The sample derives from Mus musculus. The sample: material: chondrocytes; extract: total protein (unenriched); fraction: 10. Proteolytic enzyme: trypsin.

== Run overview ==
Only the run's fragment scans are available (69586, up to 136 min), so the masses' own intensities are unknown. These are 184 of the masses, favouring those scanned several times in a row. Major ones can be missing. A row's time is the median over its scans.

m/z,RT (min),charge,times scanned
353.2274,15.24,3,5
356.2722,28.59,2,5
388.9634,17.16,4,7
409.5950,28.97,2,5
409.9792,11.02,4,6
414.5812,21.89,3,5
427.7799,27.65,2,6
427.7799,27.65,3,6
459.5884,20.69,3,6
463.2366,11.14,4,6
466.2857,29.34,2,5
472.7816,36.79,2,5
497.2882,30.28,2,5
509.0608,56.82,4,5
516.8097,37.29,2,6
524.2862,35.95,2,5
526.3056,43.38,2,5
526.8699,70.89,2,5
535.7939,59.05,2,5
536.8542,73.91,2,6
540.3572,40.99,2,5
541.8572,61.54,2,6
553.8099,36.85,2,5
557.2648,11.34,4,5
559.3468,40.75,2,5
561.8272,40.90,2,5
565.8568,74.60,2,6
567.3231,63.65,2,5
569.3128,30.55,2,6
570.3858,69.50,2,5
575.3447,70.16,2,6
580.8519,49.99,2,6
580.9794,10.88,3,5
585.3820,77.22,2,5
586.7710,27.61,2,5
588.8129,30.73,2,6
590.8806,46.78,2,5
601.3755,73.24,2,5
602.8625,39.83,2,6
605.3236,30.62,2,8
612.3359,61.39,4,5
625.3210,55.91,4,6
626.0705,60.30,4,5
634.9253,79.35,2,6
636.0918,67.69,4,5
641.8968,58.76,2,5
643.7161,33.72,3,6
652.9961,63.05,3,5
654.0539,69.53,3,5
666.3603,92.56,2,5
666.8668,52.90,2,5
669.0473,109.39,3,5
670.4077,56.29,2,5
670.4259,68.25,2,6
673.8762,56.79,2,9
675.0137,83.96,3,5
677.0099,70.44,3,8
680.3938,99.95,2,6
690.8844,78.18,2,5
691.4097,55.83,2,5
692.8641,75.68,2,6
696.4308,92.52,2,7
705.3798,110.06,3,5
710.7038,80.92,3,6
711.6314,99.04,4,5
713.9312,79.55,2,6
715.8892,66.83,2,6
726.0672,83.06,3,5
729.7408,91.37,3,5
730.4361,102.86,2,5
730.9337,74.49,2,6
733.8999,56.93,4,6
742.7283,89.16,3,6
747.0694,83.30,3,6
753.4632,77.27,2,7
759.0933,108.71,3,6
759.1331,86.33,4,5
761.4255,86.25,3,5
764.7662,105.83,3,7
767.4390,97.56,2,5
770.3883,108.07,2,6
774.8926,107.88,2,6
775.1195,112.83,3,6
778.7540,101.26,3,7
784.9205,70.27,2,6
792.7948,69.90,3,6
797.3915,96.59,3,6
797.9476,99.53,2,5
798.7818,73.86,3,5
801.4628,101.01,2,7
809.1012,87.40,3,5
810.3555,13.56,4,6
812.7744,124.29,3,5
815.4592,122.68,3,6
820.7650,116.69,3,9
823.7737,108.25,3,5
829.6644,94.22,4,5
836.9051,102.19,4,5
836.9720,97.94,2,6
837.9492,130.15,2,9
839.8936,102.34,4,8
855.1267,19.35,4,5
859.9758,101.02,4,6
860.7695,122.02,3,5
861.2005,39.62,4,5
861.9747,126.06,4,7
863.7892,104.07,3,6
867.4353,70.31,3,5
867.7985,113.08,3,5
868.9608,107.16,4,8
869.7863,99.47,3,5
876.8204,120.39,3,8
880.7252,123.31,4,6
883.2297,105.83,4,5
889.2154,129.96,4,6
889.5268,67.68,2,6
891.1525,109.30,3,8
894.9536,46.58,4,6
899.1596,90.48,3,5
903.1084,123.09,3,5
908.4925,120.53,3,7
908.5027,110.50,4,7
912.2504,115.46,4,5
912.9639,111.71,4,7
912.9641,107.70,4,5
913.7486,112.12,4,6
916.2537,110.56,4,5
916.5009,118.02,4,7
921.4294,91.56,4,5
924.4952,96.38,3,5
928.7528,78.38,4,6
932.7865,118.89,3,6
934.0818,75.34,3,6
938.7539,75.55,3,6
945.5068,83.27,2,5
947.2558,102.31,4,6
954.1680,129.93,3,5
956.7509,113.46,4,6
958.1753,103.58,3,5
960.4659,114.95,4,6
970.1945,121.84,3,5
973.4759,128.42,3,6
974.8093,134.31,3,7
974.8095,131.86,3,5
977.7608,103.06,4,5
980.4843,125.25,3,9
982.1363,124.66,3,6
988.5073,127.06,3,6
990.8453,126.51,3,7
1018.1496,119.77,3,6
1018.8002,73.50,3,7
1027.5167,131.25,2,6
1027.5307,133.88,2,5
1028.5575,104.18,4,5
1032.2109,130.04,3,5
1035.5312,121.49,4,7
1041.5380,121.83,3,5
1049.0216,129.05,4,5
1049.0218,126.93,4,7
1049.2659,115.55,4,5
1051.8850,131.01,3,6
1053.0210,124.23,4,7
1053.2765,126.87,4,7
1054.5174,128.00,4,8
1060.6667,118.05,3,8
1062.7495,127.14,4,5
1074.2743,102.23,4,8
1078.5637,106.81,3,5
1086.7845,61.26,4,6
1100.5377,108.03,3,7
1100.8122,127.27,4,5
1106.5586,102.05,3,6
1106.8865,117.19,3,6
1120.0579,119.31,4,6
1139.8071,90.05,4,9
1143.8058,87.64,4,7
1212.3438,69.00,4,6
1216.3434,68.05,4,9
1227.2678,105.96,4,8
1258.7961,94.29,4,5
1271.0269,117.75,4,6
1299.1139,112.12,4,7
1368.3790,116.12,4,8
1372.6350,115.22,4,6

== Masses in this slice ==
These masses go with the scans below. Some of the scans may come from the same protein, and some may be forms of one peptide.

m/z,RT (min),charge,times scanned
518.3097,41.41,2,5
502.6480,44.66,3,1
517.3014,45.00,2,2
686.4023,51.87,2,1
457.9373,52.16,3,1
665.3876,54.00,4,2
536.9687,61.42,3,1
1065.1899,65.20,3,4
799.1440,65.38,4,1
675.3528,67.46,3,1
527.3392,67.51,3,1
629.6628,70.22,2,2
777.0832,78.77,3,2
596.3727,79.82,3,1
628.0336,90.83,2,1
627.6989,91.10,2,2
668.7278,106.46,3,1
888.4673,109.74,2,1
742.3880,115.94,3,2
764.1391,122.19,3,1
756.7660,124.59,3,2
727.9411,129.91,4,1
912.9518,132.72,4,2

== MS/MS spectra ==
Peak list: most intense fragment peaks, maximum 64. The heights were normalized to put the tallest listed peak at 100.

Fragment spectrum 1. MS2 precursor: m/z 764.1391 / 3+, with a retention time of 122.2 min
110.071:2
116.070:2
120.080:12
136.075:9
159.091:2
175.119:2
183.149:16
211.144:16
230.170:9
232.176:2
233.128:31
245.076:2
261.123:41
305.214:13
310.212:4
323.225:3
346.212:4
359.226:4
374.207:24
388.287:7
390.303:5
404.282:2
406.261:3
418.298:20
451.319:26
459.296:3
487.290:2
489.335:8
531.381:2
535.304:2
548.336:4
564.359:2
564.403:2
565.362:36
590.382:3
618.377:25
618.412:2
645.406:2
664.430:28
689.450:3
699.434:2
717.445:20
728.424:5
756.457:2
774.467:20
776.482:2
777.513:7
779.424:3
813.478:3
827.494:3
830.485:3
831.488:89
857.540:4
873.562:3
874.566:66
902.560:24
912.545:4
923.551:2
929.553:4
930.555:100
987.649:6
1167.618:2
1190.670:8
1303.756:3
Annotated peaks: y1 = 451.319, y2 = 565.362, y3 = 664.430, y4 = 777.513, y5 = 874.566, y6 = 987.649, b1 = 418.298, b2 = 489.335, b3 = 618.377, b4 = 717.445, b5 = 774.467, b6 = 831.488, b7 = 930.555, b9 = 1190.670, b10 = 1303.756, y2-NH3 = 548.336, y5-NH3 = 857.540, b4-H2O = 699.434, b5-H2O = 756.457, b6-H2O = 813.478, b7-H2O = 912.545, a1 = 390.303, a3 = 590.382, a4 = 689.450, a7 = 902.560, int(LP-CO) = 183.149, int(LP) = 211.144, int(PY-CO) = 233.128, int(PY) = 261.123, int(PLV) = 310.212, int(PYL) = 374.207, int(PYLL) = 487.290, immonium Y = 136.075, whole tag = 305.214
Proposed peptide: [+304.2071]-IAEVGGVPYLLPLVNK[+304.2071]
Confidence in the match: near certain

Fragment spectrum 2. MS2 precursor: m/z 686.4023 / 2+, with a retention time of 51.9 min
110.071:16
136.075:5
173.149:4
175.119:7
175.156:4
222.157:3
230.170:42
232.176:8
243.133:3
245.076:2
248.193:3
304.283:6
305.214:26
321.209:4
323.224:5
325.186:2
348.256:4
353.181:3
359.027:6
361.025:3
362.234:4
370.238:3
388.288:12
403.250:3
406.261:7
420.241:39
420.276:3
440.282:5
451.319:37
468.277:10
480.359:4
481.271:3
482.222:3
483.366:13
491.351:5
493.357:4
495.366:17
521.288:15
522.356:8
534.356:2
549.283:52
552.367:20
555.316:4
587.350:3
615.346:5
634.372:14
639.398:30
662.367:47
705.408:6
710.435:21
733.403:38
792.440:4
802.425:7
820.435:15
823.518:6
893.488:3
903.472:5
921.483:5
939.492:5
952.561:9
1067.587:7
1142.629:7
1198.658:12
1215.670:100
Annotated peaks: y1 = 451.319, y2 = 552.367, y3 = 639.398, y4 = 710.435, y5 = 823.518, y6 = 952.561, b1 = 420.241, b2 = 549.283, b3 = 662.367, b4 = 733.403, b5 = 820.435, b6 = 921.483, y2-H2O = 534.356, b5-H2O = 802.425, b6-H2O = 903.472, a2 = 521.288, a3 = 634.372, a4 = 705.408, a5 = 792.440, a6 = 893.488, int(EL) = 243.133, whole tag = 305.214
Proposed peptide: [+304.2071]-DELASTK[+304.2071]
Confidence in the match: near certain

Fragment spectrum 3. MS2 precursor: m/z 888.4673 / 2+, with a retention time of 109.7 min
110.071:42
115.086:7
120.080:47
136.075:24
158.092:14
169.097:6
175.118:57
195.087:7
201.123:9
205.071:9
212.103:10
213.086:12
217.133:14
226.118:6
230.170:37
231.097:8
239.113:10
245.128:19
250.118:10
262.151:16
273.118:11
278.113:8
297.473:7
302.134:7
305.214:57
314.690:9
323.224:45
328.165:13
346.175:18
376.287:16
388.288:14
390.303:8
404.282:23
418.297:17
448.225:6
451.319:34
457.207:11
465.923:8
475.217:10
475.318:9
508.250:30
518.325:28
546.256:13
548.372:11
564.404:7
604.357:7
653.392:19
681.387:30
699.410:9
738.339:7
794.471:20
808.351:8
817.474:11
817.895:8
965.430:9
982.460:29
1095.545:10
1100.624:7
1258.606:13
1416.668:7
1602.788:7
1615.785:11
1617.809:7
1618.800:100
Annotated peaks: y1 = 175.118, y4 = 508.250, y6 = 738.339, y8 = 982.460, y9 = 1095.545, y10 = 1258.606, b1 = 404.282, b2 = 518.325, b3 = 681.387, b4 = 794.471, y1-NH3 = 158.092, y2-NH3 = 273.118, y8-NH3 = 965.430, a1 = 376.287, a3 = 653.392, int(TEA) = 302.134, int(PFT-H2O) = 328.165, int(PFT) = 346.175, int(PFTE) = 475.217, int(PFTEA) = 546.256, immonium F = 120.080, immonium Y = 136.075, whole tag = 305.214
Proposed peptide: [+304.2071]-VNYLPFTEAFDR
Confidence in the match: near certain

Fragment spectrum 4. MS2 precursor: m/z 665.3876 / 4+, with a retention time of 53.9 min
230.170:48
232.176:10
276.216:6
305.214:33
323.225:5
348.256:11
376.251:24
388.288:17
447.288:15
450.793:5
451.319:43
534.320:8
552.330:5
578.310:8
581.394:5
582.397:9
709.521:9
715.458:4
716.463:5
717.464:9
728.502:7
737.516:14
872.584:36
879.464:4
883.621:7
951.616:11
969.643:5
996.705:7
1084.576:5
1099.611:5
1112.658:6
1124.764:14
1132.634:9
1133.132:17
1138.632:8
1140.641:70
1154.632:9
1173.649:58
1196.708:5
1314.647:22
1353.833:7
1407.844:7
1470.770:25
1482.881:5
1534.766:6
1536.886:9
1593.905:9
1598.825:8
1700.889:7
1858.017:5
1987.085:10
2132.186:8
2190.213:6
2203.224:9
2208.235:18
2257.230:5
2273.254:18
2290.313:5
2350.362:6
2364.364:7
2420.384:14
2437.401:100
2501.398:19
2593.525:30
Annotated peaks: y1 = 451.319, y2 = 883.621, y3 = 996.705, y4 = 1124.764, y6 = 1353.833, y7 = 1482.881, b1 = 737.516, b2²⁺ = 450.793, b7 = 1534.766, y8-H2O = 1593.905, y10-CH4SO = 1858.017, b4-CH4SO = 1112.658, b7-CH4SO = 1470.770, b8-CH4SO = 1598.825, b10-H2O = 2190.213, a1 = 709.521, a2 = 872.584, whole tag = 305.214
Proposed peptide: [+304.2071]-K[+304.2071]YM[+15.9949]EENDQLK[+304.2071]K[+304.2071]
Confidence in the match: near certain

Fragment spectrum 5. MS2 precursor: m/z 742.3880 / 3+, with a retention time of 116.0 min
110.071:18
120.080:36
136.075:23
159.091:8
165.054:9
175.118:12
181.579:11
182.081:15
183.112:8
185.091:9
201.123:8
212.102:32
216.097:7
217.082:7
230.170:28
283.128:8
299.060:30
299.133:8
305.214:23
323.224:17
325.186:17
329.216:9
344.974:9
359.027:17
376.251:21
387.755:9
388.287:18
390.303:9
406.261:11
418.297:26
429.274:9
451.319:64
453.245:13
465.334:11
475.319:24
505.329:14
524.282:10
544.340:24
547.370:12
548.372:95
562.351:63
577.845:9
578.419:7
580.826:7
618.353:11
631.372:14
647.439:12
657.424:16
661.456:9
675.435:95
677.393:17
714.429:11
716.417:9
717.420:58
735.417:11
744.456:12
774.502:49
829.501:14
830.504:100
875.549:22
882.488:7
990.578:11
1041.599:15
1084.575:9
Annotated peaks: y1 = 182.081, y2 = 283.128, b1 = 376.251, b2 = 475.319, b3 = 562.351, b4 = 675.435, b5 = 774.502, b6 = 875.549, b7 = 990.578, b3-H2O = 544.340, b4-H2O = 657.424, a4 = 647.439, immonium F = 120.080, immonium Y = 136.075, whole tag = 305.214
Proposed peptide: [+304.2071]-AVSLVTDSTSTFLSQTTY
Confidence in the match: near certain

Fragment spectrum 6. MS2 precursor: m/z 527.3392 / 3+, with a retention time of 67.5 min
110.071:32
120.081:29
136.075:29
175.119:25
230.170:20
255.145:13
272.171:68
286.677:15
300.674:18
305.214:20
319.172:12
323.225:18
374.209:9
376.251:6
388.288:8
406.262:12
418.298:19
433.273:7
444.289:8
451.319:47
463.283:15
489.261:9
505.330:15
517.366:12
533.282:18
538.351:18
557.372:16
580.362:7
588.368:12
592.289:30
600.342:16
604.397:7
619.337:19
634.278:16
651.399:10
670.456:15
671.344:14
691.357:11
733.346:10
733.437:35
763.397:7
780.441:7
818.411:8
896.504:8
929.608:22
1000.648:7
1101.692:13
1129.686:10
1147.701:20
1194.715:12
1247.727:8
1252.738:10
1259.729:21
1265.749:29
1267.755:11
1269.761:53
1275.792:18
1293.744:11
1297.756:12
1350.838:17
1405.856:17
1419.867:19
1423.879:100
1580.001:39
Annotated peaks: y1 = 451.319, y2 = 580.362, y3 = 651.399, y4 = 780.441, b5 = 929.608, b6 = 1000.648, b7 = 1129.686, y7-H2O = 1101.692, b2-NH3 = 557.372, b3-NH3 = 670.456, precursor = 1580.001, whole tag = 305.214
Proposed peptide: [+304.2071]-RIILEAEK[+304.2071]
Confidence in the match: very likely

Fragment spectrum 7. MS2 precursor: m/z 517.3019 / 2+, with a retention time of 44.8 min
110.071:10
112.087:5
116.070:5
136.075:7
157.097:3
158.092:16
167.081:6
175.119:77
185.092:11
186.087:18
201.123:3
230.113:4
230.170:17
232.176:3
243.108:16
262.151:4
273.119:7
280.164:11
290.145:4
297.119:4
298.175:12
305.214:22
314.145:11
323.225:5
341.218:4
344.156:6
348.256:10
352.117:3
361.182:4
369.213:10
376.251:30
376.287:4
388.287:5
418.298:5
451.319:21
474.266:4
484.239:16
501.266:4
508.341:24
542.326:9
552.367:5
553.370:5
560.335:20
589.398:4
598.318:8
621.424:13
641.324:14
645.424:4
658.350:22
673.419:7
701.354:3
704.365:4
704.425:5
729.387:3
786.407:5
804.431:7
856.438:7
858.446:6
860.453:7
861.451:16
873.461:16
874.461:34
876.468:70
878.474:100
Annotated peaks: y1 = 175.119, y2 = 290.145, y3 = 361.182, y4 = 474.266, y6 = 658.350, b1 = 376.251, b3 = 560.335, b4 = 673.419, y1-NH3 = 158.092, y2-NH3 = 273.119, y3-NH3 = 344.156, y6-NH3 = 641.324, b3-H2O = 542.326, a1 = 348.256, a4 = 645.424, int(PSL-H2O) = 280.164, int(PSL) = 298.175, int(PSLA) = 369.213, int(PSLAD) = 484.239, immonium R-NH3 = 112.087, whole tag = 305.214
Proposed peptide: [+304.2071]-APSLADR
Confidence in the match: near certain

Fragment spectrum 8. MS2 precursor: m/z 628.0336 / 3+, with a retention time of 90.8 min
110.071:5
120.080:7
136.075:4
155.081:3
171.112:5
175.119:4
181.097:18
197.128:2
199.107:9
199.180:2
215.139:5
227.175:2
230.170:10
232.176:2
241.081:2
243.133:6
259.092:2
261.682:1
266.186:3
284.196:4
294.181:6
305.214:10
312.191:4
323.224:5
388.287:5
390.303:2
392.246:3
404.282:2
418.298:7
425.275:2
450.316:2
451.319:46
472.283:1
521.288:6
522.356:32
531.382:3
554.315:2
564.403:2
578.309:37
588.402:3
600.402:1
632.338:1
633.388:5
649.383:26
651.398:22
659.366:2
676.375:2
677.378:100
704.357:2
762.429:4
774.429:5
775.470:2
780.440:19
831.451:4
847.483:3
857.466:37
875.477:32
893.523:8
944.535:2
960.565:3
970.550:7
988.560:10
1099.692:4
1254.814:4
Annotated peaks: y1 = 451.319, y2 = 522.356, y2²⁺ = 261.682, y3 = 651.398, y4 = 780.440, y5 = 893.523, b1 = 392.246, b2 = 521.288, b3 = 578.309, b4 = 677.378, b5 = 774.429, b6 = 875.477, b7 = 988.560, y3-H2O = 633.388, y4-H2O = 762.429, b4-H2O = 659.366, b6-H2O = 857.466, b7-H2O = 970.550, a4 = 649.383, a6 = 847.483, a7 = 960.565, int(PT-CO) = 171.112, int(PT-H2O) = 181.097, int(VP) = 197.128, int(PT) = 199.107, int(IL-CO) = 199.180, int(TI) = 215.139, int(IL) = 227.175, int(EE-H2O) = 241.081, int(LE) = 243.133, int(EE) = 259.092, int(PTI-H2O) = 294.181, int(PTI) = 312.191, int(PTIL) = 425.275, int(PTILE) = 554.315, whole tag = 305.214
Proposed peptide: [+304.2071]-SEGVPTILEEAK[+304.2071] with an M+1 precursor
Confidence in the match: near certain

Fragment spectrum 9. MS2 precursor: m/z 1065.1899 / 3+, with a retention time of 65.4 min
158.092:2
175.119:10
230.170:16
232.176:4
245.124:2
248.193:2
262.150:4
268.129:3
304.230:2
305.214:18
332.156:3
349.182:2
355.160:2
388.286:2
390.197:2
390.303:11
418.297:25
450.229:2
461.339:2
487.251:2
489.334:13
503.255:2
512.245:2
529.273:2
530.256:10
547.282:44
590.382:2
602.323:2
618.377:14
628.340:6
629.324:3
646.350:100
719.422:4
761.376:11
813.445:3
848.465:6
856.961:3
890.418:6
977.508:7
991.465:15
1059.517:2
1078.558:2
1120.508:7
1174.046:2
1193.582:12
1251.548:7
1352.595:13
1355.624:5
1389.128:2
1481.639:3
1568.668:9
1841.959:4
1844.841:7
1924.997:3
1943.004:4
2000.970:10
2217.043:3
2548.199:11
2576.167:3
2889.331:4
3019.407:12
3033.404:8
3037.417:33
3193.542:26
Annotated peaks: y1 = 175.119, y2 = 262.150, y3 = 349.182, y4 = 450.229, y5 = 547.282, y6 = 646.350, y7 = 761.376, y8 = 890.418, y9 = 991.465, y10 = 1120.508, y11 = 1251.548, y12 = 1352.595, y13 = 1481.639, y14 = 1568.668, y15 = 2000.970, y17 = 2217.043, y20 = 2576.167, b1 = 418.297, b2 = 489.334, b3 = 618.377, b4 = 719.422, b5 = 848.465, b6 = 977.508, b7 = 1078.558, b8 = 1193.582, b9²⁺ = 813.445, b10²⁺ = 856.961, b11 = 1841.959, b12 = 1943.004, b17 = 2548.199, y1-NH3 = 158.092, y2-NH3 = 245.124, y3-NH3 = 332.156, y5-H2O = 529.273, y5-NH3 = 530.256, y6-H2O = 628.340, y6-NH3 = 629.324, b12-H2O = 1924.997, a1 = 390.303, a2 = 461.339, a3 = 590.382, precursor-NH3³⁺ = 1059.517, precursor = 3193.542, whole tag = 305.214
Proposed peptide: [+304.2071]-LAETEETDK[+304.2071]SETMETEDVPTSSR
Confidence in the match: near certain

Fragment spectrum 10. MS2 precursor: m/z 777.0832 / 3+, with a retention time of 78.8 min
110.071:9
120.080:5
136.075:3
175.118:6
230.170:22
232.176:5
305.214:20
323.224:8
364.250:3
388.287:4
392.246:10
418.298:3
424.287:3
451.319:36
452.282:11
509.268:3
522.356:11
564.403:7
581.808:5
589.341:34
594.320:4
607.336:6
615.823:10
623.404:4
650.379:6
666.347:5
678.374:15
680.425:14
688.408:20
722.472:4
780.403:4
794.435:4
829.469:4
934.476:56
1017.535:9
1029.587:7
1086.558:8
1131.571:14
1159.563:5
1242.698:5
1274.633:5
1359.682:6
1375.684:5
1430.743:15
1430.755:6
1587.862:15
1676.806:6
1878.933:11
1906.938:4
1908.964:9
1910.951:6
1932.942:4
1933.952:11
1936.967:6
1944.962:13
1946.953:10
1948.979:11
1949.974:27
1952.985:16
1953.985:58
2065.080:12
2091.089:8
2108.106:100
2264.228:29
Annotated peaks: y1 = 451.319, y2 = 564.403, y4 = 722.472, b1 = 452.282, b2 = 589.341, b3 = 688.408, b5 = 934.476, b15 = 1878.933, a1 = 424.287, immonium H = 110.071, immonium F = 120.080, whole tag = 305.214
Proposed peptide: [+304.2071]-FHVMDVQ[+0.9840]GSTEASAIK[+304.2071]
Confidence in the match: very likely

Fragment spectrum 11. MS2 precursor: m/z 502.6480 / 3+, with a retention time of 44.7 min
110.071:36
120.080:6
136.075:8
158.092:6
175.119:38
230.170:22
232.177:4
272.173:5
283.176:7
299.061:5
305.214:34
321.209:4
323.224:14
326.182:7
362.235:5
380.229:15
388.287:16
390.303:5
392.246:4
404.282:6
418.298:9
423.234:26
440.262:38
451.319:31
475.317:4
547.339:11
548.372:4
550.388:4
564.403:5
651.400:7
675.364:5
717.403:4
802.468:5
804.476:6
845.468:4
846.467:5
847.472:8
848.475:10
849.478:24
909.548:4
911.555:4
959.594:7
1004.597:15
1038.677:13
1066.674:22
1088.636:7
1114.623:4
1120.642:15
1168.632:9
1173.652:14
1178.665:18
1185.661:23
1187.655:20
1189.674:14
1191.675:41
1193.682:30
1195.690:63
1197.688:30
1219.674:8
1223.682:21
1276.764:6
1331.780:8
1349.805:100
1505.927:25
Annotated peaks: y1 = 175.119, y4 = 440.262, y6 = 959.594, y7 = 1088.636, b1 = 418.298, b2 = 547.339, b4 = 1066.674, y1-NH3 = 158.092, y3-NH3 = 326.182, y4-NH3 = 423.234, a1 = 390.303, a4 = 1038.677, precursor = 1505.927, whole tag = 305.214
Proposed peptide: [+304.2071]-LESK[+304.2071]PPAR
Confidence in the match: near certain

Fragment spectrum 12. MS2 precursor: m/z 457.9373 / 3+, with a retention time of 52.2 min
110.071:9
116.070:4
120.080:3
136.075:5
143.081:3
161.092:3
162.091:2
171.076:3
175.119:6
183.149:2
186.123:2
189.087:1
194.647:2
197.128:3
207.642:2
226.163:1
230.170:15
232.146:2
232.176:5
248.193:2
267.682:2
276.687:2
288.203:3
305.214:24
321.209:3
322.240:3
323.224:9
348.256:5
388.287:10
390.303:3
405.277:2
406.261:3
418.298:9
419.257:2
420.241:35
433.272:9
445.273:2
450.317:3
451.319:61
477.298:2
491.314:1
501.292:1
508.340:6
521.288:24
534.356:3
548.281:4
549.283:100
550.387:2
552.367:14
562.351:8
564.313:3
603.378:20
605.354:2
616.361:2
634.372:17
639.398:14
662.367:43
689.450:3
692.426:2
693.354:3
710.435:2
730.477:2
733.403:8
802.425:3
Same neutral mass as scan 2, at another charge and at about the same time. Shared peaks include that scan's b1, b2, b3, b4, y1, y2, y3 and y4.
Annotated peaks: y1 = 451.319, y1²⁺ = 226.163, y2 = 552.367, y2²⁺ = 276.687, y3 = 639.398, y4 = 710.435, b1 = 420.241, b2 = 549.283, b3 = 662.367, b4 = 733.403, y2-H2O = 534.356, y2-H2O²⁺ = 267.682, y4-H2O = 692.426, b5-H2O = 802.425, a2 = 521.288, a3 = 634.372, int(ST-CO) = 161.092, int(ST-H2O) = 171.076, int(ST) = 189.087, whole tag = 305.214
Proposed peptide: [+304.2071]-DELASTK[+304.2071]
Confidence in the match: near certain

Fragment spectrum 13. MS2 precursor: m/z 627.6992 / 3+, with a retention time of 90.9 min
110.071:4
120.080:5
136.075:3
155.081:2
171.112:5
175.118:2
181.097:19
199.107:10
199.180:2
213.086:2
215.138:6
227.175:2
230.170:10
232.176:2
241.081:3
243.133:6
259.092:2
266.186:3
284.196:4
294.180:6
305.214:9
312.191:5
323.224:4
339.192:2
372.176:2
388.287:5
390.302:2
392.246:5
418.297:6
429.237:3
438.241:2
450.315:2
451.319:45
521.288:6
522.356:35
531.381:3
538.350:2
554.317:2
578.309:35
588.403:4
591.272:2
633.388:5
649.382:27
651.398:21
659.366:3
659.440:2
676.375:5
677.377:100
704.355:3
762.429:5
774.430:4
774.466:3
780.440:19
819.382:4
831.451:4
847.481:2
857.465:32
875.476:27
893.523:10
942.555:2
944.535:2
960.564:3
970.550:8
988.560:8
Annotated peaks: y1 = 451.319, y2 = 522.356, y3 = 651.398, y4 = 780.440, y5 = 893.523, b1 = 392.246, b2 = 521.288, b3 = 578.309, b4 = 677.377, b5 = 774.430, b6 = 875.476, b7 = 988.560, y3-H2O = 633.388, y4-H2O = 762.429, b4-H2O = 659.366, b6-H2O = 857.465, b7-H2O = 970.550, a4 = 649.382, a6 = 847.481, a7 = 960.564, int(PT-CO) = 171.112, int(PT-H2O) = 181.097, int(PT) = 199.107, int(IL-CO) = 199.180, int(TI) = 215.138, int(IL) = 227.175, int(EE-H2O) = 241.081, int(LE) = 243.133, int(EE) = 259.092, int(PTI-H2O) = 294.180, int(PTI) = 312.191, int(LEE) = 372.176, int(PTILE) = 554.317, whole tag = 305.214
Proposed peptide: [+304.2071]-SEGVPTILEEAK[+304.2071]
Confidence in the match: near certain

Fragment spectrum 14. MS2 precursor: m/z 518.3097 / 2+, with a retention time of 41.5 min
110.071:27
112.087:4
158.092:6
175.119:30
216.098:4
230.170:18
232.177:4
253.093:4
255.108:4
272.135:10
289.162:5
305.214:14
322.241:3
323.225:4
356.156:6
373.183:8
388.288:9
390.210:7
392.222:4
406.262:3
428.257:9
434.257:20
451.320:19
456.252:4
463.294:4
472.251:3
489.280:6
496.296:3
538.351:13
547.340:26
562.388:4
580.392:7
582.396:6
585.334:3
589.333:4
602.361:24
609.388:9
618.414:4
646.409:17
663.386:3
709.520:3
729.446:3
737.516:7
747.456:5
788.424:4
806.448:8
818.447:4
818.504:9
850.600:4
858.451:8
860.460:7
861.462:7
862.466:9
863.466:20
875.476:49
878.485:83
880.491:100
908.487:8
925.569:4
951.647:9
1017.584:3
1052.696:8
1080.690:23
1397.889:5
Annotated peaks: y4 = 390.210, y5 = 489.280, y6 = 602.361, b1 = 434.257, b2 = 547.340, b3 = 646.409, y4-NH3 = 373.183, y5-NH3 = 472.251, y6-NH3 = 585.334, a1 = 406.262, a3 = 618.414, immonium R-NH3 = 112.087, whole tag = 305.214
Proposed peptide: [+304.2071]-ELVGRAS
Confidence in the match: likely

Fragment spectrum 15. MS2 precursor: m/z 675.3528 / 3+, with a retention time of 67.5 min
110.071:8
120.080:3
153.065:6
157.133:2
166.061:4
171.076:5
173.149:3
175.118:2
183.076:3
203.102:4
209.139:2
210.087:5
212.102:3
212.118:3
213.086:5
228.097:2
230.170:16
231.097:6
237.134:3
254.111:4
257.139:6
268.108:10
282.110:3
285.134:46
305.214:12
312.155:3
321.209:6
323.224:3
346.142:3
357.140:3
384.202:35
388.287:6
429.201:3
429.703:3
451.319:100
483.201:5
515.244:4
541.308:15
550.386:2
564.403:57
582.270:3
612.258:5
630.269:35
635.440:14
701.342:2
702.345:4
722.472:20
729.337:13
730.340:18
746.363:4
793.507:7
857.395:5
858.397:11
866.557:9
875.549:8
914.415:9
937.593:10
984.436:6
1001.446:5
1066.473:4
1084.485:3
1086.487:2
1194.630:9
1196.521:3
Compared with scan 10, the neutral mass is about 305.19 Da lighter. Recurring here: scan 10's y1, y2 and y4.
Annotated peaks: y1 = 451.319, y2 = 564.403, y3 = 635.440, y4 = 722.472, y5 = 793.507, b2 = 285.134, b3 = 384.202, b4 = 515.244, b5 = 630.269, b6 = 729.337, b7 = 857.395, b7²⁺ = 429.201, b8 = 914.415, b9 = 1001.446, b5-H2O = 612.258, b10-H2O = 1084.485, a2 = 257.139, a6 = 701.342, int(TE-CO) = 203.102, int(HV-CO) = 209.139, int(TE-H2O) = 213.086, int(TE) = 231.097, int(HV) = 237.134, int(VMD) = 346.142, int(HVMD) = 483.201, immonium H = 110.071, immonium F = 120.080, whole tag = 305.214, b7²⁺ isotope = 429.703
Proposed peptide: FHVMDVQGSTEASAIK[+304.2071]
Confidence in the match: near certain

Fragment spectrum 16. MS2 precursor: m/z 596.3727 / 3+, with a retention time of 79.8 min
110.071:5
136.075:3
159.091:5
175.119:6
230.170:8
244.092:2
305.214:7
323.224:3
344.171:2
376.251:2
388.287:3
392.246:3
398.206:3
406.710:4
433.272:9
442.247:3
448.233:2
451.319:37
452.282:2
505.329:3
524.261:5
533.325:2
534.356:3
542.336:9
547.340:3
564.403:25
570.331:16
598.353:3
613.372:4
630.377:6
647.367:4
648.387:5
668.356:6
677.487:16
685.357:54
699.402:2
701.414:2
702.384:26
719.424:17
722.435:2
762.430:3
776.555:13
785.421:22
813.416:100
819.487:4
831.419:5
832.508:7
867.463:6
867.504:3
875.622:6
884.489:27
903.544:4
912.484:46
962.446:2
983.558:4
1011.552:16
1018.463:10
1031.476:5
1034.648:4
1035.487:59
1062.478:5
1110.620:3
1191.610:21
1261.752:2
Annotated peaks: y1 = 451.319, y2 = 564.403, y3 = 677.487, y4 = 776.555, y5 = 875.622, y9³⁺ = 452.282, b1 = 376.251, b2 = 433.272, b3 = 570.331, b4 = 685.357, b5 = 813.416, b6 = 912.484, b7 = 1011.552, b8 = 1110.620, b5-H2O²⁺ = 398.206, b6-NH3²⁺ = 448.233, a3 = 542.336, a5 = 785.421, a6 = 884.489, a7 = 983.558, int(DQ) = 244.092, immonium H = 110.071, whole tag = 305.214
Proposed peptide: [+304.2071]-AGHDQVVVLLK[+304.2071]
Confidence in the match: near certain
Probable co-eluting peptide: [+304.2071]-EITALAPSTM[+15.9949]K[+304.2071] [z=3] - b2 = 547.340, y2 = 598.353, b3 = 648.387, y3 = 699.402, b4 = 719.424, b5 = 832.508, b6 = 903.544

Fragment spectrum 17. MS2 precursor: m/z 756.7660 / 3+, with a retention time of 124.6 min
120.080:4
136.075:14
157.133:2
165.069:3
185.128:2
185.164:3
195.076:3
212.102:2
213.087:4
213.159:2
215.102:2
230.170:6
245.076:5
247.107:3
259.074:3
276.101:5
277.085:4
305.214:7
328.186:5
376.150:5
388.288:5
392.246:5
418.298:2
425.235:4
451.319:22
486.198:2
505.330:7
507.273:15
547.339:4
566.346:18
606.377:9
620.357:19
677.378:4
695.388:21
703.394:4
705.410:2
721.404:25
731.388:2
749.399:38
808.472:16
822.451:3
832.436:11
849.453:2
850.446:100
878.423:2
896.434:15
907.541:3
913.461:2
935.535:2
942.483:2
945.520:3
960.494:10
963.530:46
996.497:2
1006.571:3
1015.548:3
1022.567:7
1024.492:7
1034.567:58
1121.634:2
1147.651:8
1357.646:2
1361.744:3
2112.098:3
Annotated peaks: y1 = 451.319, y2 = 566.346, y3 = 695.388, y4 = 808.472, y5 = 907.541, y6 = 1022.567, y7 = 1121.634, b1 = 392.246, b2 = 505.330, b3 = 606.377, b4 = 721.404, b5 = 850.446, b6 = 963.530, b7 = 1034.567, b8 = 1147.651, b10 = 1361.744, y3-H2O = 677.378, b4-H2O = 703.394, b5-H2O = 832.436, b6-H2O = 945.520, a5 = 822.451, a6 = 935.535, a7 = 1006.571, int(LA-CO) = 157.133, int(LA) = 185.128, int(LV-CO) = 185.164, int(LV) = 213.159, int(VD) = 215.102, int(DE) = 245.076, int(LVD) = 328.186, whole tag = 305.214
Proposed peptide: [+304.2071]-SLTDELALVDVLEDK[+304.2071]
Confidence in the match: likely

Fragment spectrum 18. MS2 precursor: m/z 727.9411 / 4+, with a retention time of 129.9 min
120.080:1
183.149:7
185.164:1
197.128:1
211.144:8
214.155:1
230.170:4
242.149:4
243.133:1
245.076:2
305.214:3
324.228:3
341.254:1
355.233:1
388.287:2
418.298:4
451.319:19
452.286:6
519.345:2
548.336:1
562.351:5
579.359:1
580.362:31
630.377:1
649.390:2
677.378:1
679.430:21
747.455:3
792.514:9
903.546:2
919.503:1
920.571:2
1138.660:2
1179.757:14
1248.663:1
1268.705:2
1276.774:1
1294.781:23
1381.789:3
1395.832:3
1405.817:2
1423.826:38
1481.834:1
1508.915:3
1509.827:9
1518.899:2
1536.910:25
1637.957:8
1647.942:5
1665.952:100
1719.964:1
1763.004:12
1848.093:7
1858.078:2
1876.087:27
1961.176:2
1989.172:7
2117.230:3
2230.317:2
Annotated peaks: y1 = 451.319, y2 = 580.362, y3 = 679.430, y4 = 792.514, y5 = 920.571, b1 = 418.298, b2 = 519.345, b4 = 747.455, b5 = 1179.757, b6 = 1294.781, b7 = 1423.826, b8 = 1536.910, b9 = 1665.952, b10 = 1763.004, b11 = 1876.087, b12 = 1989.172, b13 = 2117.230, b14 = 2230.317, y2-H2O = 562.351, y5-NH3 = 903.546, b3-H2O = 630.377, b6-H2O = 1276.774, b7-H2O = 1405.817, b8-H2O = 1518.899, b9-H2O = 1647.942, b11-H2O = 1858.078, a7 = 1395.832, a8 = 1508.915, a9 = 1637.957, a11 = 1848.093, a12 = 1961.176, int(PL-CO) = 183.149, int(PL) = 211.144, int(LQ-CO) = 214.155, int(LQ) = 242.149, int(EL) = 243.133, int(DE) = 245.076, int(PLL) = 324.228, int(LLQ) = 355.233, int(PLLQ) = 452.286, int(K[+304.2071]D) = 548.336, int(K[+304.2071]DE) = 677.378, whole tag = 305.214
Proposed peptide: [+304.2071]-LTEVK[+304.2071]DELEPLLQLVEK[+304.2071]
Confidence in the match: near certain

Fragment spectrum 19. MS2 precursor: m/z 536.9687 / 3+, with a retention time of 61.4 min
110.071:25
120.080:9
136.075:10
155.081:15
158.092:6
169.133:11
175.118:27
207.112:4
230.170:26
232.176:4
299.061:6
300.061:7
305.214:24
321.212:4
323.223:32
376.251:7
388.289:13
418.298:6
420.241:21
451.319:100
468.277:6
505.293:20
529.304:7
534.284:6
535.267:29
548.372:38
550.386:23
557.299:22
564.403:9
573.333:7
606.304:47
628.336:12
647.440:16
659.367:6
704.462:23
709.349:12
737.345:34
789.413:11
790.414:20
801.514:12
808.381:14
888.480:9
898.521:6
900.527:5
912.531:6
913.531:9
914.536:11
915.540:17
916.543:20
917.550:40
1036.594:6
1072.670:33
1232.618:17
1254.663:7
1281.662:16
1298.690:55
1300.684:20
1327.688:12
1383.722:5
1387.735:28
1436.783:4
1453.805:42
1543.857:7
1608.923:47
Annotated peaks: y1 = 451.319, y2 = 550.386, y3 = 647.440, y4 = 704.462, y5 = 801.514, b1 = 420.241, b2 = 535.267, b3 = 606.304, b4 = 737.345, b5 = 808.381, y8-NH3²⁺ = 529.304, a4 = 709.349, whole tag = 305.214
Proposed peptide: [+304.2071]-DDAMAPGPVK[+304.2071]
Confidence in the match: near certain

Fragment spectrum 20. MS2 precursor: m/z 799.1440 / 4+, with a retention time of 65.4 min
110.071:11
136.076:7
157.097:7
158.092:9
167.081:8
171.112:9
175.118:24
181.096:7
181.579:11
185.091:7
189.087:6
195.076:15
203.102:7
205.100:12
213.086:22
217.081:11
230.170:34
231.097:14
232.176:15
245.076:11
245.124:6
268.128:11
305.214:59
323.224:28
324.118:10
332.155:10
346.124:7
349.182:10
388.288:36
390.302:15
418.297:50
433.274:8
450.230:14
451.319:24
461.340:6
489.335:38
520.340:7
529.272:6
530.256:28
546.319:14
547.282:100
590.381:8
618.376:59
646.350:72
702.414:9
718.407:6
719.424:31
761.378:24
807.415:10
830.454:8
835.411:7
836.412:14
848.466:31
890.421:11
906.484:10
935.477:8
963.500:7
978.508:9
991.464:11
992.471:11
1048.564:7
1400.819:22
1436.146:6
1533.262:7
The same neutral mass as scan 9, in a different charge state and at about the same time. Recurring here: that scan's y1, y3, y4, y5, y6, y7, y8 and y9.
Annotated peaks: y1 = 175.118, y3 = 349.182, y4 = 450.230, y5 = 547.282, y6 = 646.350, y7 = 761.378, y8 = 890.421, y9 = 991.464, b1 = 418.297, b2 = 489.335, b3 = 618.376, b4 = 719.424, b5 = 848.466, y1-NH3 = 158.092, y2-NH3 = 245.124, y3-NH3 = 332.155, y5-H2O = 529.272, y5-NH3 = 530.256, y15-NH3²⁺ = 992.471, b5-H2O = 830.454, b12-NH3²⁺ = 963.500, a1 = 390.302, a2 = 461.340, a3 = 590.381, int(TS) = 189.087, int(ET-CO) = 203.102, int(ET-H2O) = 213.086, int(TD) = 217.081, int(ET) = 231.097, int(ED) = 245.076, int(ETD) = 346.124, int(K[+304.2071]S) = 520.340, whole tag = 305.214
Proposed peptide: [+304.2071]-LAETEETDK[+304.2071]SETMETEDVPTSSR
Confidence in the match: near certain

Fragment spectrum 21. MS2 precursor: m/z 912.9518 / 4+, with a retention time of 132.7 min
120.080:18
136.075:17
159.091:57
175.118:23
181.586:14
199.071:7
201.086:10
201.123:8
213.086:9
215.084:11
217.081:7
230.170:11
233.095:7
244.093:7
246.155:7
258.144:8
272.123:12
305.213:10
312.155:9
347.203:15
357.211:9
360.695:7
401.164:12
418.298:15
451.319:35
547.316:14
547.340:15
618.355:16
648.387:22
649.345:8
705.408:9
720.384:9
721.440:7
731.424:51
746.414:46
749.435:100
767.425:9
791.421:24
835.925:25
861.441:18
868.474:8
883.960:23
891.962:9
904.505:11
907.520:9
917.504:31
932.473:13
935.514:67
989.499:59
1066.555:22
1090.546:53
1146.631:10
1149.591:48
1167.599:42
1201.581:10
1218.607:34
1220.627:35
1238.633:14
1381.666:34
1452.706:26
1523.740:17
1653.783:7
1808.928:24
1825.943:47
Annotated peaks: y1 = 175.118, y2 = 246.155, y3 = 347.203, y5 = 547.316, y6 = 618.355, y7 = 746.414, y8 = 861.441, y9 = 932.473, y10 = 989.499, y11 = 1090.546, y12 = 1218.607, y13 = 1381.666, y14 = 1452.706, y15 = 1523.740, b1 = 418.298, b2 = 547.340, b3 = 648.387, b4 = 749.435, b5 = 935.514, b6 = 1066.555, b7 = 1167.599, b8 = 1238.633, y12-NH3 = 1201.581, b4-H2O = 731.424, b5-H2O = 917.504, b7-H2O = 1149.591, b8-H2O = 1220.627, a4 = 721.440, a5 = 907.520, int(SE-H2O) = 199.071, int(AE) = 201.086, int(LS) = 201.123, int(MT-H2O) = 215.084, int(SE) = 217.081, int(MT) = 233.095, int(DQ) = 244.093, int(GLS) = 258.144, int(AAE) = 272.123, int(VGLS) = 357.211, immonium Y = 136.075, immonium W = 159.091, whole tag = 305.213
Proposed peptide: [+304.2071]-LETTWMTAVGLSEMAAEAAYQTGADQASITAR
Confidence in the match: near certain

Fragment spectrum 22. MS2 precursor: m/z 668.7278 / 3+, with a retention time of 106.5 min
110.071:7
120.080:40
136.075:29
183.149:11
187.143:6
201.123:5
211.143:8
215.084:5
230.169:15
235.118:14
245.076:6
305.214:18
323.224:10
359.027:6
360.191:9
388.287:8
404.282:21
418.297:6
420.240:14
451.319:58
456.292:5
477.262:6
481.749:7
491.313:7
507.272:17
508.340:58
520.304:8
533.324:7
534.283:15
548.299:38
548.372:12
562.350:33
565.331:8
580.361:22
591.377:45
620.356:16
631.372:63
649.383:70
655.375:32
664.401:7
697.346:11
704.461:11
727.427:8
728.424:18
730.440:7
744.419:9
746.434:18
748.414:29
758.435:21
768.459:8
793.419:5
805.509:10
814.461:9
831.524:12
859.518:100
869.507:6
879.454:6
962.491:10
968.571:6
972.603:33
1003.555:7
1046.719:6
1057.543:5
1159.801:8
Annotated peaks: y1 = 451.319, y2 = 508.340, y3 = 655.375, y4 = 768.459, y5 = 869.507, b1 = 404.282, b2 = 491.313, b3 = 562.350, b4 = 649.383, b5 = 746.434, b6 = 859.518, b7 = 972.603, y3-CH4SO = 591.377, y4-CH4SO = 704.461, y5-CH4SO = 805.509, y6-CH4SO = 968.571, b4-H2O = 631.372, b5-H2O = 728.424, a6 = 831.524, int(PL-CO) = 183.149, int(PL) = 211.143, immonium Y = 136.075, whole tag = 305.214
Proposed peptide: [+304.2071]-VSASPLLYTLM[+15.9949]GK[+304.2071]
Confidence in the match: near certain
Probable co-eluting peptide: [+304.2071]-SDLQMTVLSFEK[+304.2071] [z=3] - b2 = 507.272, y2 = 580.361, b3 = 620.356, y3 = 727.427, b4 = 748.414, y4 = 814.461, b5 = 879.454

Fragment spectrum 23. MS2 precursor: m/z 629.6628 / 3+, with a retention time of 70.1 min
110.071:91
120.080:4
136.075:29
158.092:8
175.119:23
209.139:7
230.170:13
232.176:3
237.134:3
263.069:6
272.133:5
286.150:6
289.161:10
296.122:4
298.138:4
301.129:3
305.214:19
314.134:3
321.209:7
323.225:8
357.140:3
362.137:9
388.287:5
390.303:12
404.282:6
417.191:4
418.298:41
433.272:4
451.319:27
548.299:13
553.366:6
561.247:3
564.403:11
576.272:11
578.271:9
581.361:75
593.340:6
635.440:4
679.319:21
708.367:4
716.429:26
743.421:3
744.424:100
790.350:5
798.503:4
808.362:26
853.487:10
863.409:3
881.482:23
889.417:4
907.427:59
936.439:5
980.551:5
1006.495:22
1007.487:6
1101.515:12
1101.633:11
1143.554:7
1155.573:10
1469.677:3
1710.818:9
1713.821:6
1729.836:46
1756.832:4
Annotated peaks: y1 = 175.119, y6 = 578.271, y7 = 679.319, y8 = 808.362, y9 = 907.427, y10 = 1006.495, y11 = 1143.554, y13 = 1469.677, b1 = 418.298, b2 = 581.361, b3 = 744.424, b4 = 881.482, b5 = 980.551, y1-NH3 = 158.092, y3-NH3 = 286.150, y4-NH3 = 417.191, y6-NH3 = 561.247, y8-H2O = 790.350, y9-H2O = 889.417, a1 = 390.303, a2 = 553.366, a3 = 716.429, a4 = 853.487, int(HV-CO) = 209.139, int(HV) = 237.134, int(YH) = 301.129, immonium H = 110.071, immonium Y = 136.075, whole tag = 305.214
Proposed peptide: [+304.2071]-IYYHVVETGSMGAR
Confidence in the match: near certain

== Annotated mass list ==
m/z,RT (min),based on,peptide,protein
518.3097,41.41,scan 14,[+304.2071]-ELVGRAS (uncertain),"Diaph1, if the peptide is right"
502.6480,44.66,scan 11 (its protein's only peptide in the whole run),[+304.2071]-LESK[+304.2071]PPAR,Dhx30 (rests on one peptide)
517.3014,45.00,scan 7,[+304.2071]-APSLADR,Gatad2b
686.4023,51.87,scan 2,[+304.2071]-DELASTK[+304.2071],Bcap31
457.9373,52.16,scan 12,[+304.2071]-DELASTK[+304.2071],Bcap31
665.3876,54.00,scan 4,[+304.2071]-K[+304.2071]YM[+15.9949]EENDQLK[+304.2071]K[+304.2071],Bcap31
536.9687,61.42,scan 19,[+304.2071]-DDAMAPGPVK[+304.2071],Diaph1
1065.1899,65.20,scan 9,[+304.2071]-LAETEETDK[+304.2071]SETMETEDVPTSSR,Tfrc
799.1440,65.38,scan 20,[+304.2071]-LAETEETDK[+304.2071]SETMETEDVPTSSR,Tfrc
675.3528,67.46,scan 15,FHVMDVQGSTEASAIK[+304.2071],Pdia4
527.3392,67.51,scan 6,[+304.2071]-RIILEAEK[+304.2071],Rheb
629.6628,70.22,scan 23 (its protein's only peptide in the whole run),[+304.2071]-IYYHVVETGSMGAR,Tm9sf2 (rests on one peptide)
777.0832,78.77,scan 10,[+304.2071]-FHVMDVQ[+0.9840]GSTEASAIK[+304.2071],Pdia4
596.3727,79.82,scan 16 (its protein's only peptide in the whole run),[+304.2071]-AGHDQVVVLLK[+304.2071],Cybc1 (rests on one peptide)
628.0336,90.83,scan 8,[+304.2071]-SEGVPTILEEAK[+304.2071] with an M+1 precursor,Diaph1
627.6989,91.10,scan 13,[+304.2071]-SEGVPTILEEAK[+304.2071],Diaph1
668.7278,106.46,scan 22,[+304.2071]-VSASPLLYTLM[+15.9949]GK[+304.2071],Tfrc
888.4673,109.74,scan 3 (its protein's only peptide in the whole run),[+304.2071]-VNYLPFTEAFDR,Selenon (rests on one peptide)
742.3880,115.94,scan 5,[+304.2071]-AVSLVTDSTSTFLSQTTY,Diablo
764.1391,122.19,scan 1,[+304.2071]-IAEVGGVPYLLPLVNK[+304.2071],Ester hydrolase C11orf54 homolog (Q91V76)
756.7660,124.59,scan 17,[+304.2071]-SLTDELALVDVLEDK[+304.2071] (uncertain),-
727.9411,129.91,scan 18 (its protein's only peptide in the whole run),[+304.2071]-LTEVK[+304.2071]DELEPLLQLVEK[+304.2071],Utp3 (rests on one peptide)
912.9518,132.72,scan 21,[+304.2071]-LETTWMTAVGLSEMAAEAAYQTGADQASITAR,Diablo

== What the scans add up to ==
- Scans 2, 4 and 12: 2 peptides of B-cell receptor-associated protein 31 (Bcap31, Q61335). These scans cover residues 149-159 and 192-198 of its 245 residues.
- Scans 5 and 21: 2 peptides of Diablo IAP-binding mitochondrial protein (Diablo, Q9JIQ3). These scans cover residues 75-92 and 151-182 of its 237 residues.
- Scans 8, 13 and 19: 2 peptides of Protein diaphanous homolog 1 (Diaph1, O08808). These scans cover residues 1223-1232 and 1237-1248 of its 1255 residues. Scan 14 may belong here too.
- Scans 9, 20 and 22: 2 peptides of Transferrin receptor protein 1 (Tfrc, Q62351). These scans cover residues 101-123 and 499-511 of its 763 residues.